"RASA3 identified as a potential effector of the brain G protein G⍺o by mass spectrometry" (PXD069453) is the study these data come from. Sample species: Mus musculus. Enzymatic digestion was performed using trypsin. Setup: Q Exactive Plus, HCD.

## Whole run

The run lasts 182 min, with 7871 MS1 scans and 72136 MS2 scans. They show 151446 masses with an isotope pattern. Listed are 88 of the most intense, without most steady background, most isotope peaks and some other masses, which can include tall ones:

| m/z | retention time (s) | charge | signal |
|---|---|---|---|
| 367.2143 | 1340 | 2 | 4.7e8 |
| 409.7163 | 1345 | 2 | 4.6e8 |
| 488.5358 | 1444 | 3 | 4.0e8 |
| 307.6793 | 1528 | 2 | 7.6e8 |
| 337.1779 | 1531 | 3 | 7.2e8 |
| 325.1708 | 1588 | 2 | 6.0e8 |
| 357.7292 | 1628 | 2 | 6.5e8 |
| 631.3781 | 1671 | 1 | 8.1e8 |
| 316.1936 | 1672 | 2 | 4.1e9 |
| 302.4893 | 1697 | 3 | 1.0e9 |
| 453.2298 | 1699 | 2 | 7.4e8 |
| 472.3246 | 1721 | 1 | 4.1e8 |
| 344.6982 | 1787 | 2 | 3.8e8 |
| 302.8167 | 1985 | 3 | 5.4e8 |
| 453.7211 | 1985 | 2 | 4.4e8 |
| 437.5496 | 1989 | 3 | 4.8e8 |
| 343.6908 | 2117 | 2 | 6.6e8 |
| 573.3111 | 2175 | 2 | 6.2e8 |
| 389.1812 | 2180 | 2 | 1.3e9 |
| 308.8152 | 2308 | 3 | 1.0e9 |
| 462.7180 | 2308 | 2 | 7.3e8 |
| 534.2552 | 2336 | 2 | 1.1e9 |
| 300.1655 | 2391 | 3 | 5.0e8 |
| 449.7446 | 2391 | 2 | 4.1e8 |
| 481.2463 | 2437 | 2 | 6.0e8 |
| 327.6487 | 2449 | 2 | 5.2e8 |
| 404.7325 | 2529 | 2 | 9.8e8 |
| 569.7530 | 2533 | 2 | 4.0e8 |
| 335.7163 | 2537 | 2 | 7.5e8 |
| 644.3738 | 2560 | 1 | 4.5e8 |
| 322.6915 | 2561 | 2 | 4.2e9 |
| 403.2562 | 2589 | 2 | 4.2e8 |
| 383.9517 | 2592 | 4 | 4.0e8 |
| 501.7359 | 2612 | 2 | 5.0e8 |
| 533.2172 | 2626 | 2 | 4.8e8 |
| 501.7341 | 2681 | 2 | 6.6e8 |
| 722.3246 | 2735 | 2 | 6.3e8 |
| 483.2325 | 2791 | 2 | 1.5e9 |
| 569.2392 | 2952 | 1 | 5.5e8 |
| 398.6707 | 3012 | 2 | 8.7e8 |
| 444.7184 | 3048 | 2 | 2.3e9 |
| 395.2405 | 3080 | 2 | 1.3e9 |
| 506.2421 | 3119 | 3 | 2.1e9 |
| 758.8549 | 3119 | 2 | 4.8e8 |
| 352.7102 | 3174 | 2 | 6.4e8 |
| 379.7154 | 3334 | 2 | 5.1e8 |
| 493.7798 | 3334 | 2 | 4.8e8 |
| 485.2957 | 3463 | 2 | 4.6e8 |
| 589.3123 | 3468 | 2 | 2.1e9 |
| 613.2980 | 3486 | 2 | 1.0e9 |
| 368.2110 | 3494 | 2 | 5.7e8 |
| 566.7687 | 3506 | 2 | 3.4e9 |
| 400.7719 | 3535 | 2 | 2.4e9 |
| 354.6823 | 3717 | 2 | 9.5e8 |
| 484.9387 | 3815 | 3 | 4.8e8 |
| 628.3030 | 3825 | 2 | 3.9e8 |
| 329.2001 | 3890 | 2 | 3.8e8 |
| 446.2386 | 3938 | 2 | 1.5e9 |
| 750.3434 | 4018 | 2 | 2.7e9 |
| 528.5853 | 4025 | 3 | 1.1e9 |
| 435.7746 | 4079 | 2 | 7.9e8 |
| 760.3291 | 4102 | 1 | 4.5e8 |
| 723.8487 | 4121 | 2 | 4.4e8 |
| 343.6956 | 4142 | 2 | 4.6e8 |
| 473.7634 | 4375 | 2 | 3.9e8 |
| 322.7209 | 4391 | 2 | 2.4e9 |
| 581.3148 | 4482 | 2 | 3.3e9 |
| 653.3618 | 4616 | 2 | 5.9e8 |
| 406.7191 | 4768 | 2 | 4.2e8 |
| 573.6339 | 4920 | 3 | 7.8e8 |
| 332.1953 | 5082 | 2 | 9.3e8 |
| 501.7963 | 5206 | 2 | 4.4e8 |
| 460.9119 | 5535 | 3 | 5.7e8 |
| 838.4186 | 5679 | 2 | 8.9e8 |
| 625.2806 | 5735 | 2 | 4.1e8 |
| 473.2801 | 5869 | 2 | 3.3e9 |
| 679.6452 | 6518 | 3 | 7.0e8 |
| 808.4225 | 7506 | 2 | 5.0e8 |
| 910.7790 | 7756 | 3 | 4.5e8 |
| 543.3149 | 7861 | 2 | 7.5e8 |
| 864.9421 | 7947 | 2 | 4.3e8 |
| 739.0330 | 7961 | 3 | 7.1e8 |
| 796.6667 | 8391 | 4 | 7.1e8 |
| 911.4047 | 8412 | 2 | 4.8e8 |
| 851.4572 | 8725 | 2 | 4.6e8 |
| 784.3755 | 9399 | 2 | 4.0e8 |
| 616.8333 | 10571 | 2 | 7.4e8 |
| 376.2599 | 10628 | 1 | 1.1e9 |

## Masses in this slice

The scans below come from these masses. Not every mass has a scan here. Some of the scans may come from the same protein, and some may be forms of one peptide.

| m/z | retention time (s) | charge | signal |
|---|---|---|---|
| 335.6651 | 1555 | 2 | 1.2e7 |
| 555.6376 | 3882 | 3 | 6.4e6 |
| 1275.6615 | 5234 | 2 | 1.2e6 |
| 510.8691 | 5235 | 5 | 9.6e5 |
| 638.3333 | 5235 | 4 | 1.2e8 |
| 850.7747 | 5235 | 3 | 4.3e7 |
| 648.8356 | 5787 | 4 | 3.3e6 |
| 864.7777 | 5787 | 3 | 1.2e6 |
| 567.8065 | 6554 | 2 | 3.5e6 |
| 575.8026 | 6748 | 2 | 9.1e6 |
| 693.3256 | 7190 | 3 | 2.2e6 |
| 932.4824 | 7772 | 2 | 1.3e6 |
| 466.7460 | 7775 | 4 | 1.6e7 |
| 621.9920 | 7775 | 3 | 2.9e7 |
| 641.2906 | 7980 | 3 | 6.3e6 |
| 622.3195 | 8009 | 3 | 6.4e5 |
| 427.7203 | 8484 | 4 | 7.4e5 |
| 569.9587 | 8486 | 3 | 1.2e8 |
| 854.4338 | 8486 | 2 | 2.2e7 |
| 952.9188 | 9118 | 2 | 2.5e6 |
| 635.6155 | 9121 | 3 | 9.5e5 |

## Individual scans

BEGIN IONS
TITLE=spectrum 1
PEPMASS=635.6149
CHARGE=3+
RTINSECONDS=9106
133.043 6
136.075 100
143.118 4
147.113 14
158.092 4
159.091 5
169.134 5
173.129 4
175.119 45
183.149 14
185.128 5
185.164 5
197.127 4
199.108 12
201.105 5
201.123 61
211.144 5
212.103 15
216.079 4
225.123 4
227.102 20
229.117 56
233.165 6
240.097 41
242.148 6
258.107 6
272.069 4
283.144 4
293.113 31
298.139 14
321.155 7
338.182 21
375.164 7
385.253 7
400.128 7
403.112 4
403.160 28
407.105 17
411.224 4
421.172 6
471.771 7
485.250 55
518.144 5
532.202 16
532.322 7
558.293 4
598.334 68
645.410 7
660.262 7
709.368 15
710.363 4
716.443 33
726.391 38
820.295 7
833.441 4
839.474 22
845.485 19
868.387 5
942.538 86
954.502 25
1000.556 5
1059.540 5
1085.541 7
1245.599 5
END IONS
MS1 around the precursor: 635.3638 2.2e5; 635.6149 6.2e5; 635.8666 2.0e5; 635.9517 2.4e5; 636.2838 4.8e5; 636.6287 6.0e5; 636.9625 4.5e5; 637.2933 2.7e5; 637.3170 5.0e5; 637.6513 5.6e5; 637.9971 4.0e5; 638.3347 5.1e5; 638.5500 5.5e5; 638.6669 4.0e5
Sequence: (-17.03)-QQYEQC(+57.02)MDLQLFYR
Reliability: high, 99%
Fragment annotation: 133.04 is imm. C(cam), 136.08 is imm. Y, 158.09 is y1-NH3, 175.12 is y1, 201.12 is int DL-CO, 212.10 is a2, 229.12 is int DL, 240.10 is b2, 242.15 is int LQ, 258.11 is int EQ, 293.11 is int YE, 321.16 is y2-NH3, 338.18 is y2, 375.16 is a3, 403.16 is b3, 407.11 is int C(+57.02)MD, 421.17 is int QYE, 485.25 is y3, 532.20 is b4, 598.33 is y4, 660.26 is b5, 709.37 is y5-NH3, 726.39 is y5, 820.30 is b6, 839.47 is y6, 954.50 is y7, 1085.54 is y8

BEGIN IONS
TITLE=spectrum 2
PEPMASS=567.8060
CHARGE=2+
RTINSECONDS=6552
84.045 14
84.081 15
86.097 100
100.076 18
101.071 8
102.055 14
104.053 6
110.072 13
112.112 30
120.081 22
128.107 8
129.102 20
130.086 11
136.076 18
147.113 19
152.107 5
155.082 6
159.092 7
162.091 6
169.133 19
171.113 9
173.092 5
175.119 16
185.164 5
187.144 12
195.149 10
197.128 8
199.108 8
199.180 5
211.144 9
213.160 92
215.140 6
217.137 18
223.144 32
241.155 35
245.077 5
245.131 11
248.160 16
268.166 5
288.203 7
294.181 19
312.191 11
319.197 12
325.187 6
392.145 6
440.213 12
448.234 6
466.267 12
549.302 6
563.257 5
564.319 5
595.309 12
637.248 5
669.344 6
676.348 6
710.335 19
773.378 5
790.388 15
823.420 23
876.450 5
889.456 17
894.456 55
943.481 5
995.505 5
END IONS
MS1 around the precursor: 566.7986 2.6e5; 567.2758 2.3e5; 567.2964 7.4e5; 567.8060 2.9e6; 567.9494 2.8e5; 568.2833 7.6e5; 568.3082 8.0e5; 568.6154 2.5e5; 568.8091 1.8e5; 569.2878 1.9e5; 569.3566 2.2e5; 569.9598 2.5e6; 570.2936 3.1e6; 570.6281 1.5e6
Sequence: (+26.02)-ITALDEFATK
Reliability: medium, 80%
Fragment annotation: 84.05 is imm. E-H2O, 84.08 is imm. K-NH3, 86.10 is imm. L/I, 102.06 is imm. E, 112.11 is a1, 120.08 is imm. F, 129.10 is y1-H2O, 130.09 is y1-NH3, 147.11 is y1, 155.08 is int TA-H2O, 173.09 is int TA, 213.16 is a2, 223.14 is b2-H2O, 241.16 is b2, 245.08 is int DE, 248.16 is y2, 294.18 is b3-H2O, 312.19 is b3, 319.20 is y3, 392.15 is int DEF, 466.27 is y4, 595.31 is y5, 669.34 is b6, 710.34 is y6, 823.42 is y7, 876.45 is y8-H2O, 894.46 is y8, 995.51 is y9

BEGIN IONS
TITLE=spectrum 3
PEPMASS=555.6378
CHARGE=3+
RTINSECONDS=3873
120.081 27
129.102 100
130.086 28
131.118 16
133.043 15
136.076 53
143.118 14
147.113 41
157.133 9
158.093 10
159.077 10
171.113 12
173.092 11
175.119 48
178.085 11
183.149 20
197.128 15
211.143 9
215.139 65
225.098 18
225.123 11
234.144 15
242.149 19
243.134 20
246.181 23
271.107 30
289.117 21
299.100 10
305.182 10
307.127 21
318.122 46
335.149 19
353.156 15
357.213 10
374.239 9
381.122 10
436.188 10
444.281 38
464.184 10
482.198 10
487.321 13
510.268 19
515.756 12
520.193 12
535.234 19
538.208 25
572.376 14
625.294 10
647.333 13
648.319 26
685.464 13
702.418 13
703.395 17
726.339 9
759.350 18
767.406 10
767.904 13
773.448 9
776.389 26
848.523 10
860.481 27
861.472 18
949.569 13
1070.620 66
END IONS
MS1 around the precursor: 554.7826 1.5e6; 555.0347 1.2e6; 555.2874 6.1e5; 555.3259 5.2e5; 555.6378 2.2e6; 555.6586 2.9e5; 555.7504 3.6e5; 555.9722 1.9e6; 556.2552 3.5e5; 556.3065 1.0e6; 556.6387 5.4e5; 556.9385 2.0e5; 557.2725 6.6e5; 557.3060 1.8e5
Sequence: LQQ(+0.98)SHPLSASQIQVK
Reliability: low, 55%
Runners-up: LQ(+0.98)QSHPLSASQIQVK, very low, 30%; LQQSHPLSASQIQVK isolated at M+1, very low, 10%
Fragment annotation for the leading candidate: 129.10 is y1-H2O, 130.09 is y1-NH3, 147.11 is y1, 225.12 is b2-NH3, 242.15 is b2, 246.18 is y2, 357.21 is y3-NH3, 374.24 is y3, 482.20 is int QQ(+0.98)SH, 487.32 is y4, 702.42 is y6, 767.41 is y14-H2O++, 767.90 is y14-H2O++ M+1, 773.45 is y7, 860.48 is y8, 1070.62 is y10

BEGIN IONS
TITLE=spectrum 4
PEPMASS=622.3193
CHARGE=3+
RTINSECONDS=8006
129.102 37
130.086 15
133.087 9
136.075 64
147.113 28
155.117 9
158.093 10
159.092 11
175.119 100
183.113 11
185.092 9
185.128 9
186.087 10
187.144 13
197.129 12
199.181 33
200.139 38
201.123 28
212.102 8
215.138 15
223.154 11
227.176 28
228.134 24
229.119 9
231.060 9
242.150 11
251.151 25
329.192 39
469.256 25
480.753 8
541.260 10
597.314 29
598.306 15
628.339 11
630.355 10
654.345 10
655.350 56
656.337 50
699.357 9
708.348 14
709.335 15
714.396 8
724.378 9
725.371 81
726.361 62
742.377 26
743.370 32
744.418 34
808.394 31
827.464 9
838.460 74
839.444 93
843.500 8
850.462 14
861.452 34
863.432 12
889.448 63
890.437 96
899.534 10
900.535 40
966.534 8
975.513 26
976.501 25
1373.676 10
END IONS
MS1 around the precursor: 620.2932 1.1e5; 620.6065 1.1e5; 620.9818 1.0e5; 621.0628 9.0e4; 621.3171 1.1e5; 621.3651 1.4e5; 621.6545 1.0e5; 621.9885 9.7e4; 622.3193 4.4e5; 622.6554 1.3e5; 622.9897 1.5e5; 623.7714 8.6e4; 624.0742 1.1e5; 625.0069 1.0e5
Sequence: RAQLADSFHLQ(+0.98)QFFR
Reliability: low, 40%
Runners-up: RAQ(+0.98)LADSFHLQQFFR, very low, 25%; RAQLADSFHLQQ(+0.98)FFR, very low, 20%
Fragment annotation for the leading candidate: 158.09 is y1-NH3, 175.12 is y1, 469.26 is y3, 597.31 is y4, 655.35 is b6, 709.34 is y5-NH3, 724.38 is b7-H2O, 725.37 is b7-NH3, 726.36 is y5, 742.38 is b7, 839.44 is y6, 861.45 is a8, 889.45 is b8, 976.50 is y7

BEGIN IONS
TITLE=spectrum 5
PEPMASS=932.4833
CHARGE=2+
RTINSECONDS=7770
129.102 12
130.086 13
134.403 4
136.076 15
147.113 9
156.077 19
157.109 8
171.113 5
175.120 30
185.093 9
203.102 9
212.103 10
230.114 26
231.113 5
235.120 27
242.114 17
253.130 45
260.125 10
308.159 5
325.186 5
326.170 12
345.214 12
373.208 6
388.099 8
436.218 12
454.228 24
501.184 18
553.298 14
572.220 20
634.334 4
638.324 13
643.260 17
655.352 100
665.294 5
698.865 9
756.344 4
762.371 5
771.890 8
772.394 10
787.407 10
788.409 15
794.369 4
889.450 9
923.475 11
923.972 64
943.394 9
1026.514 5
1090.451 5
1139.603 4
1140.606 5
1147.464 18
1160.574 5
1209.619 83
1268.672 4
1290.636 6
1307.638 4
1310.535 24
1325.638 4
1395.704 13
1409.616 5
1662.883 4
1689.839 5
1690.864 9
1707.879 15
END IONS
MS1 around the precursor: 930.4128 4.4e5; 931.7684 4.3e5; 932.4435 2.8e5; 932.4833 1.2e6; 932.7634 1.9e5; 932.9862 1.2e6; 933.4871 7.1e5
Sequence: RAQLADSFHLQQFFR
Reliability: high, 99%
Fragment annotation: 157.11 is y1-H2O, 175.12 is y1, 436.22 is b8-H2O++, 634.33 is b11++, 638.32 is b6-NH3, 655.35 is b6, 771.89 is b13++, 772.39 is b13++ M+1, 889.45 is b8, 923.48 is prec-H2O++, 923.97 is prec-NH3++, 1026.51 is b9, 1139.60 is b10, 1140.61 is b10 M+1, 1209.62 is y9, 1307.64 is y10-NH3, 1395.70 is b12, 1689.84 is b14, 1690.86 is y14-NH3, 1707.88 is y14

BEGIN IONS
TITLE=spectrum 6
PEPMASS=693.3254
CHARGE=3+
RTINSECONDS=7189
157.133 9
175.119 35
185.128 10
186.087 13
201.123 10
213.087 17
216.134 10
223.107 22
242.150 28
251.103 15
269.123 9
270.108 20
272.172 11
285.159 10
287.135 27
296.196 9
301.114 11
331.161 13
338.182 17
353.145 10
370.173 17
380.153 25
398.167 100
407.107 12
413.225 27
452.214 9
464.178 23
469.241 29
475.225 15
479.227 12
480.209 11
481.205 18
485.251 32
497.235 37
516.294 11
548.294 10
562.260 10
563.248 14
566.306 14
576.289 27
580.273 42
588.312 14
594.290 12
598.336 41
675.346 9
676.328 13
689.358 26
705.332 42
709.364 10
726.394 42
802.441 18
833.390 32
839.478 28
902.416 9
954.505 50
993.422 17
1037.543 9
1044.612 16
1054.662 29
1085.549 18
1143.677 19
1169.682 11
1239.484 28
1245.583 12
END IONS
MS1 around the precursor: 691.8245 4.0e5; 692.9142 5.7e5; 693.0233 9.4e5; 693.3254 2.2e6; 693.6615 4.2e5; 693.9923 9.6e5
Against scan 1, this peptide measures about 173.13 Da heavier. The peaks in common include that scan's y1, y2, y3, y4, y5, y6, y7 and y8. Shifted by that mass: scan 1's b2 to 413.23 (b3 here), b3 to 576.29 (b4 here), b4 to 705.33 (b5 here), b5 to 833.39 (b6 here), b6 to 993.42 (b7 here).
Sequence: RQQYEQC(+57.02)MDLQLFYR
Reliability: high, 99%
Fragment annotation: 175.12 is y1, 338.18 is y2, 407.11 is int C(+57.02)MD, 413.23 is b3, 469.24 is y7-NH3++, 485.25 is y3, 548.29 is a4, 576.29 is b4, 598.34 is y4, 705.33 is b5, 709.36 is y5-NH3, 726.39 is y5, 833.39 is b6, 839.48 is y6, 954.51 is y7, 993.42 is b7, 1085.55 is y8, 1239.48 is b9, 1245.58 is y9

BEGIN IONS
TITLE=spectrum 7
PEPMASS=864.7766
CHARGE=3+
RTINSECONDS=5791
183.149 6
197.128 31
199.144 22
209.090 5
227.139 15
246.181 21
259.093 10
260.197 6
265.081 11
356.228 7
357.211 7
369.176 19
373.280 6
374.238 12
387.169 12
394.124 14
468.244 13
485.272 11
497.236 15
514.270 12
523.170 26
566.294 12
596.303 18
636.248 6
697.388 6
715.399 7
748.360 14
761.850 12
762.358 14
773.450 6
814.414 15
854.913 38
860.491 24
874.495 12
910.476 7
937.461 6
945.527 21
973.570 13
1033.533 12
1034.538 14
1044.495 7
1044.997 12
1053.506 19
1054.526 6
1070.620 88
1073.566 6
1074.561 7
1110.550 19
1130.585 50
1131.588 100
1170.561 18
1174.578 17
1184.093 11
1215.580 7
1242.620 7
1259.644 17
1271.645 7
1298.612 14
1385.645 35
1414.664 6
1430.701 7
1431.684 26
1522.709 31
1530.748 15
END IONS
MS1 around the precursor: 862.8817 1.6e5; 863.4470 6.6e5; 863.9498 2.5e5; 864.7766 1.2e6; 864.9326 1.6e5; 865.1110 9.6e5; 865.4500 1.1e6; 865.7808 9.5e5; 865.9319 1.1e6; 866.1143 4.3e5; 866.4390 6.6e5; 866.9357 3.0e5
Sequence: (+42.01)-ALC(+57.02)AEADRLQQSHPLSASQIQVK
Reliability: fairly high, 85%
Fragment annotation: 199.14 is a2, 227.14 is b2, 246.18 is y2, 356.23 is y3-H2O, 357.21 is y3-NH3, 374.24 is y3, 387.17 is b3, 761.85 is b13++, 762.36 is b13++ M+1, 773.45 is y7, 860.49 is y8, 973.57 is y9, 1044.50 is b19-H2O++, 1045.00 is b19-NH3++, 1053.51 is b19++, 1070.62 is y10, 1170.56 is b10, 1174.58 is y21-H2O++, 1298.61 is b11, 1385.65 is b12, 1522.71 is b13

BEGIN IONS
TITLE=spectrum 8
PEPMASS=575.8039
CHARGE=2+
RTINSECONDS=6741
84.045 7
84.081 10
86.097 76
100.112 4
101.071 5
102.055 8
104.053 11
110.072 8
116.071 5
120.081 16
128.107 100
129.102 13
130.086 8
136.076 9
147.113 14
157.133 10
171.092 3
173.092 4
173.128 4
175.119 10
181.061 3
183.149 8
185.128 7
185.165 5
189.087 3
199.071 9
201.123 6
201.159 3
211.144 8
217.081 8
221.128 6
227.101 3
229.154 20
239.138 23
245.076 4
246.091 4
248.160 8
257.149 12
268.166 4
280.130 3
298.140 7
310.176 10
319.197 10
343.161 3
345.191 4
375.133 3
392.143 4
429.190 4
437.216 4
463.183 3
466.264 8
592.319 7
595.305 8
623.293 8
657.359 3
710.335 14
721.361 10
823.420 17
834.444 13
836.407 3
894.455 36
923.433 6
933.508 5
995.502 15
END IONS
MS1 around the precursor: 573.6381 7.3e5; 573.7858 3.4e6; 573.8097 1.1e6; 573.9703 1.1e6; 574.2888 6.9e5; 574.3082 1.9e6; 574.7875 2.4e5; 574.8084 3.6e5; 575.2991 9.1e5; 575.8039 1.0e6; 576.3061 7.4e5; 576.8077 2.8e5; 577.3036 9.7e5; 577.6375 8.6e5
Sequence: (+42.01)-ITALDEFATK
Reliability: medium, 80%
Fragment annotation: 84.05 is imm. E-H2O, 84.08 is imm. K-NH3, 86.10 is imm. L/I, 102.06 is imm. E, 120.08 is imm. F, 128.11 is a1, 129.10 is y1-H2O, 130.09 is y1-NH3, 147.11 is y1, 157.13 is int AL-CO, 173.09 is int TA, 185.13 is int AL, 217.08 is int DE-CO, 229.15 is a2, 239.14 is b2-H2O, 245.08 is int DE, 248.16 is y2, 257.15 is b2, 310.18 is b3-H2O, 319.20 is y3, 392.14 is int DEF, 463.18 is int DEFA, 466.26 is y4, 595.31 is y5, 710.34 is y6, 823.42 is y7, 894.46 is y8, 995.50 is y9

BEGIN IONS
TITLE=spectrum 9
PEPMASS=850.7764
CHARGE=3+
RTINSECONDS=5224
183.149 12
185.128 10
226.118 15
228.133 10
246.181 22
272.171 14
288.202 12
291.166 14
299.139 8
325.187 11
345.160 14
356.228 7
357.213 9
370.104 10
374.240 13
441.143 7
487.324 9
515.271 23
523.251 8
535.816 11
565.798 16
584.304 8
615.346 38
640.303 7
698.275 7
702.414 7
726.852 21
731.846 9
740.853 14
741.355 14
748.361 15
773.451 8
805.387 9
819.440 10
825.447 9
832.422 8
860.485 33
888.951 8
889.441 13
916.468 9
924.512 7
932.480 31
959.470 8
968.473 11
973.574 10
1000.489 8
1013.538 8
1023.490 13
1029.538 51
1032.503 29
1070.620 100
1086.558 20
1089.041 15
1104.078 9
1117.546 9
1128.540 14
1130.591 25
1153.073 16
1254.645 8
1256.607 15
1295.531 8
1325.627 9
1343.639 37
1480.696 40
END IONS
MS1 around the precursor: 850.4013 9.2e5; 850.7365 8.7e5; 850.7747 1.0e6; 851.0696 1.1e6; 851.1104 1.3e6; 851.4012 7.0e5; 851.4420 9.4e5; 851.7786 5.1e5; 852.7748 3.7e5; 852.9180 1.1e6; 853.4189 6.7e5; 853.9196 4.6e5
Relative to scan 7, the neutral mass is about 42.00 Da lighter. Recurring here: scan 7's y2, y3, y7, y8, y9 and y10. Moved by the same mass: that scan's b3 to 345.16, b10 to 1128.54, b11 to 1256.61, b12 to 1343.64, b13 to 1480.70.
Sequence: ALC(+57.02)AEADRLQQSHPLSASQIQVK
Reliability: high, 99%
Fragment annotation: 185.13 is b2, 228.13 is int QV, 246.18 is y2, 345.16 is b3, 356.23 is y3-H2O, 357.21 is y3-NH3, 374.24 is y3, 487.32 is y4, 535.82 is y10++, 584.30 is int PLSASQ, 702.41 is y6, 731.85 is b13-H2O++, 740.85 is b13++, 741.36 is b13++ M+1, 773.45 is y7, 860.49 is y8, 889.44 is b16++, 959.47 is b18-H2O++, 968.47 is b18++, 973.57 is y9, 1000.49 is b9, 1023.49 is b19-H2O++, 1032.50 is b19++, 1070.62 is y10, 1089.04 is b20++, 1128.54 is b10, 1153.07 is b21++, 1256.61 is b11, 1325.63 is b12-H2O, 1343.64 is b12, 1480.70 is b13

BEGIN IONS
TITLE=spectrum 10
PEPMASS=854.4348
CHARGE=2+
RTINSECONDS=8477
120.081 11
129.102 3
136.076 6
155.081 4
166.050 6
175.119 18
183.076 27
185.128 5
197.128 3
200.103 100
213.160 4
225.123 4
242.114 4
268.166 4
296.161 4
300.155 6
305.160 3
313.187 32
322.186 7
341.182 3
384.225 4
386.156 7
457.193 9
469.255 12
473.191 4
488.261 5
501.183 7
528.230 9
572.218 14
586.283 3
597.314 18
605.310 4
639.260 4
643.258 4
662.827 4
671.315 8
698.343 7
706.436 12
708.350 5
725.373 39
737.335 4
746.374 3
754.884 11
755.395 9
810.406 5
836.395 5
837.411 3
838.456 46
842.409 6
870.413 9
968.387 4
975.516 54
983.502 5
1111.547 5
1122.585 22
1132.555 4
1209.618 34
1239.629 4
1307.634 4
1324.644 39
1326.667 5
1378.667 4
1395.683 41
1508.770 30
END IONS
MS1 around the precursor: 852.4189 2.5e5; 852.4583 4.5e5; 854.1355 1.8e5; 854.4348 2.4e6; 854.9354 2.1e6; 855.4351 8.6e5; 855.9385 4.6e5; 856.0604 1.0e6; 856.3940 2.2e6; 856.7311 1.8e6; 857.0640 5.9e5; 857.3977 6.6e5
Against scan 5, the neutral mass is about 156.10 Da lighter. The peaks in common include scan 5's y1 and y9. Shifted by that mass: scan 5's b9 to 870.41 (b8 here), b10 to 983.50 (b9 here).
Sequence: AQLADSFHLQQFFR
Reliability: high, 99%
Fragment annotation: 120.08 is imm. F, 175.12 is y1, 183.08 is b2-NH3, 185.13 is int LA, 200.10 is b2, 296.16 is b3-NH3, 300.16 is int LAD, 305.16 is y2-NH3, 313.19 is b3, 322.19 is y2, 384.23 is b4, 469.26 is y3, 488.26 is y7++, 586.28 is b6, 597.31 is y4, 605.31 is y9++, 662.83 is y10++, 698.34 is y11++, 708.35 is y5-NH3, 725.37 is y5, 746.37 is y12-NH3++, 754.88 is y12++, 810.41 is y13-NH3++, 838.46 is y6, 870.41 is b8, 975.52 is y7, 983.50 is b9, 1111.55 is b10, 1122.59 is y8, 1209.62 is y9, 1324.64 is y10, 1378.67 is y11-NH3, 1395.68 is y11, 1508.77 is y12

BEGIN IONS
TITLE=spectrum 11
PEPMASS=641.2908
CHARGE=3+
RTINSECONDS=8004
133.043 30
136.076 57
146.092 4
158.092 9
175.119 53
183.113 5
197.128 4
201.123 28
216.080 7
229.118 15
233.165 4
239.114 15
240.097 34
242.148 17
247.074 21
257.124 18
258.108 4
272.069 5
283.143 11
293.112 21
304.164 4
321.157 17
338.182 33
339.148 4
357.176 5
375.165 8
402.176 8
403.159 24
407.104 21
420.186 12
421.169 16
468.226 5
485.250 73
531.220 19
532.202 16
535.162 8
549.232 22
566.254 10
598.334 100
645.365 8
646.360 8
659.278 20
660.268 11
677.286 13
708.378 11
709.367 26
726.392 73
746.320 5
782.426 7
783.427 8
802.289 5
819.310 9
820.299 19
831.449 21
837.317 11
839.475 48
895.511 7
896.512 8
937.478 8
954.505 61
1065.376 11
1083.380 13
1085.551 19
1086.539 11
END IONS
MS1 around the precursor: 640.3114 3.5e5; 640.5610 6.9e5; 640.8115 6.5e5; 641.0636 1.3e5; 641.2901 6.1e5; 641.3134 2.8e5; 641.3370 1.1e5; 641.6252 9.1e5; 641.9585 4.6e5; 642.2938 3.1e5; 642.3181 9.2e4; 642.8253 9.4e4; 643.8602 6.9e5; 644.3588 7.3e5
Compared with scan 1, this peptide measures about 17.03 Da heavier. Shared peaks include that scan's y1, y2, y3, y4, y5, y6, y7 and y8. Moved by the same mass: that scan's b2 to 257.12, b3 to 420.19, b4 to 549.23, b5 to 677.29, b6 to 837.32.
Sequence: QQYEQC(+57.02)MDLQLFYR
Reliability: high, 99%
Fragment annotation: 133.04 is imm. C(cam), 136.08 is imm. Y, 158.09 is y1-NH3, 175.12 is y1, 201.12 is int DL-CO, 229.12 is int DL, 239.11 is b2-H2O, 240.10 is b2-NH3, 242.15 is int LQ, 247.07 is int MD, 257.12 is b2, 258.11 is int EQ, 293.11 is int YE, 321.16 is y2-NH3, 338.18 is y2, 357.18 is int DLQ, 402.18 is b3-H2O, 403.16 is b3-NH3, 407.10 is int C(+57.02)MD, 420.19 is b3, 421.17 is int QYE, 468.23 is y3-NH3, 485.25 is y3, 531.22 is b4-H2O, 532.20 is b4-NH3, 535.16 is int QC(+57.02)MD, 549.23 is b4, 598.33 is y4, 659.28 is b5-H2O, 660.27 is b5-NH3, 677.29 is b5, 709.37 is y5-NH3, 726.39 is y5, 819.31 is b6-H2O, 820.30 is b6-NH3, 837.32 is b6, 839.48 is y6, 937.48 is y7-NH3, 954.51 is y7, 1065.38 is b8-H2O, 1083.38 is b8, 1085.55 is y8

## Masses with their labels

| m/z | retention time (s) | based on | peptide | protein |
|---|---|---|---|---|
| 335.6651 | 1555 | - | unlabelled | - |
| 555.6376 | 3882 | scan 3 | LQQ(+0.98)SHPLSASQIQVK (modification uncertain) | Sptan1 |
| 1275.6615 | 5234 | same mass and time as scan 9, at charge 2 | ALC(+57.02)AEADRLQQSHPLSASQIQVK | Sptan1 |
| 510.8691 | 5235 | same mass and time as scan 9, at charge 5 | ALC(+57.02)AEADRLQQSHPLSASQIQVK | Sptan1 |
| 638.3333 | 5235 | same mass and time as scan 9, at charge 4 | ALC(+57.02)AEADRLQQSHPLSASQIQVK | Sptan1 |
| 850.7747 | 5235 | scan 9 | ALC(+57.02)AEADRLQQSHPLSASQIQVK | Sptan1 |
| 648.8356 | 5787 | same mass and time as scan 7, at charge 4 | (+42.01)-ALC(+57.02)AEADRLQQSHPLSASQIQVK | Sptan1 |
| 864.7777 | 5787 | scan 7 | (+42.01)-ALC(+57.02)AEADRLQQSHPLSASQIQVK | Sptan1 |
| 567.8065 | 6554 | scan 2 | (+26.02)-ITALDEFATK (uncertain) | Sptan1, if the peptide is right |
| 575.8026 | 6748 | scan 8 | (+42.01)-ITALDEFATK (uncertain) | Sptan1, if the peptide is right |
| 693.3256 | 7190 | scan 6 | RQQYEQC(+57.02)MDLQLFYR | Sptan1 |
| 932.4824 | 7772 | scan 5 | RAQLADSFHLQQFFR | Sptan1 |
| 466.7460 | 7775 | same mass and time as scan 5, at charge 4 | RAQLADSFHLQQFFR | Sptan1 |
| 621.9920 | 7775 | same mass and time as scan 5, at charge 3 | RAQLADSFHLQQFFR | Sptan1 |
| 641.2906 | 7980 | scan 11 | QQYEQC(+57.02)MDLQLFYR | Sptan1 |
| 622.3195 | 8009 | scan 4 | RAQLADSFHLQ(+0.98)QFFR (site uncertain) | Sptan1 |
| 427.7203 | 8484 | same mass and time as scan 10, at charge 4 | AQLADSFHLQQFFR | Sptan1 |
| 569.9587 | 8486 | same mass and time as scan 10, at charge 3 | AQLADSFHLQQFFR | Sptan1 |
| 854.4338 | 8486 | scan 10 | AQLADSFHLQQFFR | Sptan1 |
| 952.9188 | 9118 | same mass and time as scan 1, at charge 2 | (-17.03)-QQYEQC(+57.02)MDLQLFYR | Sptan1 |
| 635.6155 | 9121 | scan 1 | (-17.03)-QQYEQC(+57.02)MDLQLFYR | Sptan1 |

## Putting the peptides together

- Scans 1, 3, 4, 5, 6, 7, 9, 10 and 11: 6 peptides of Spectrin alpha chain, non-erythrocytic 1 (Sptan1, P16546). These scans cover residues 313-335, 460-474 and 566-580 of its 2472 residues. Scans 2 and 8 may belong here too.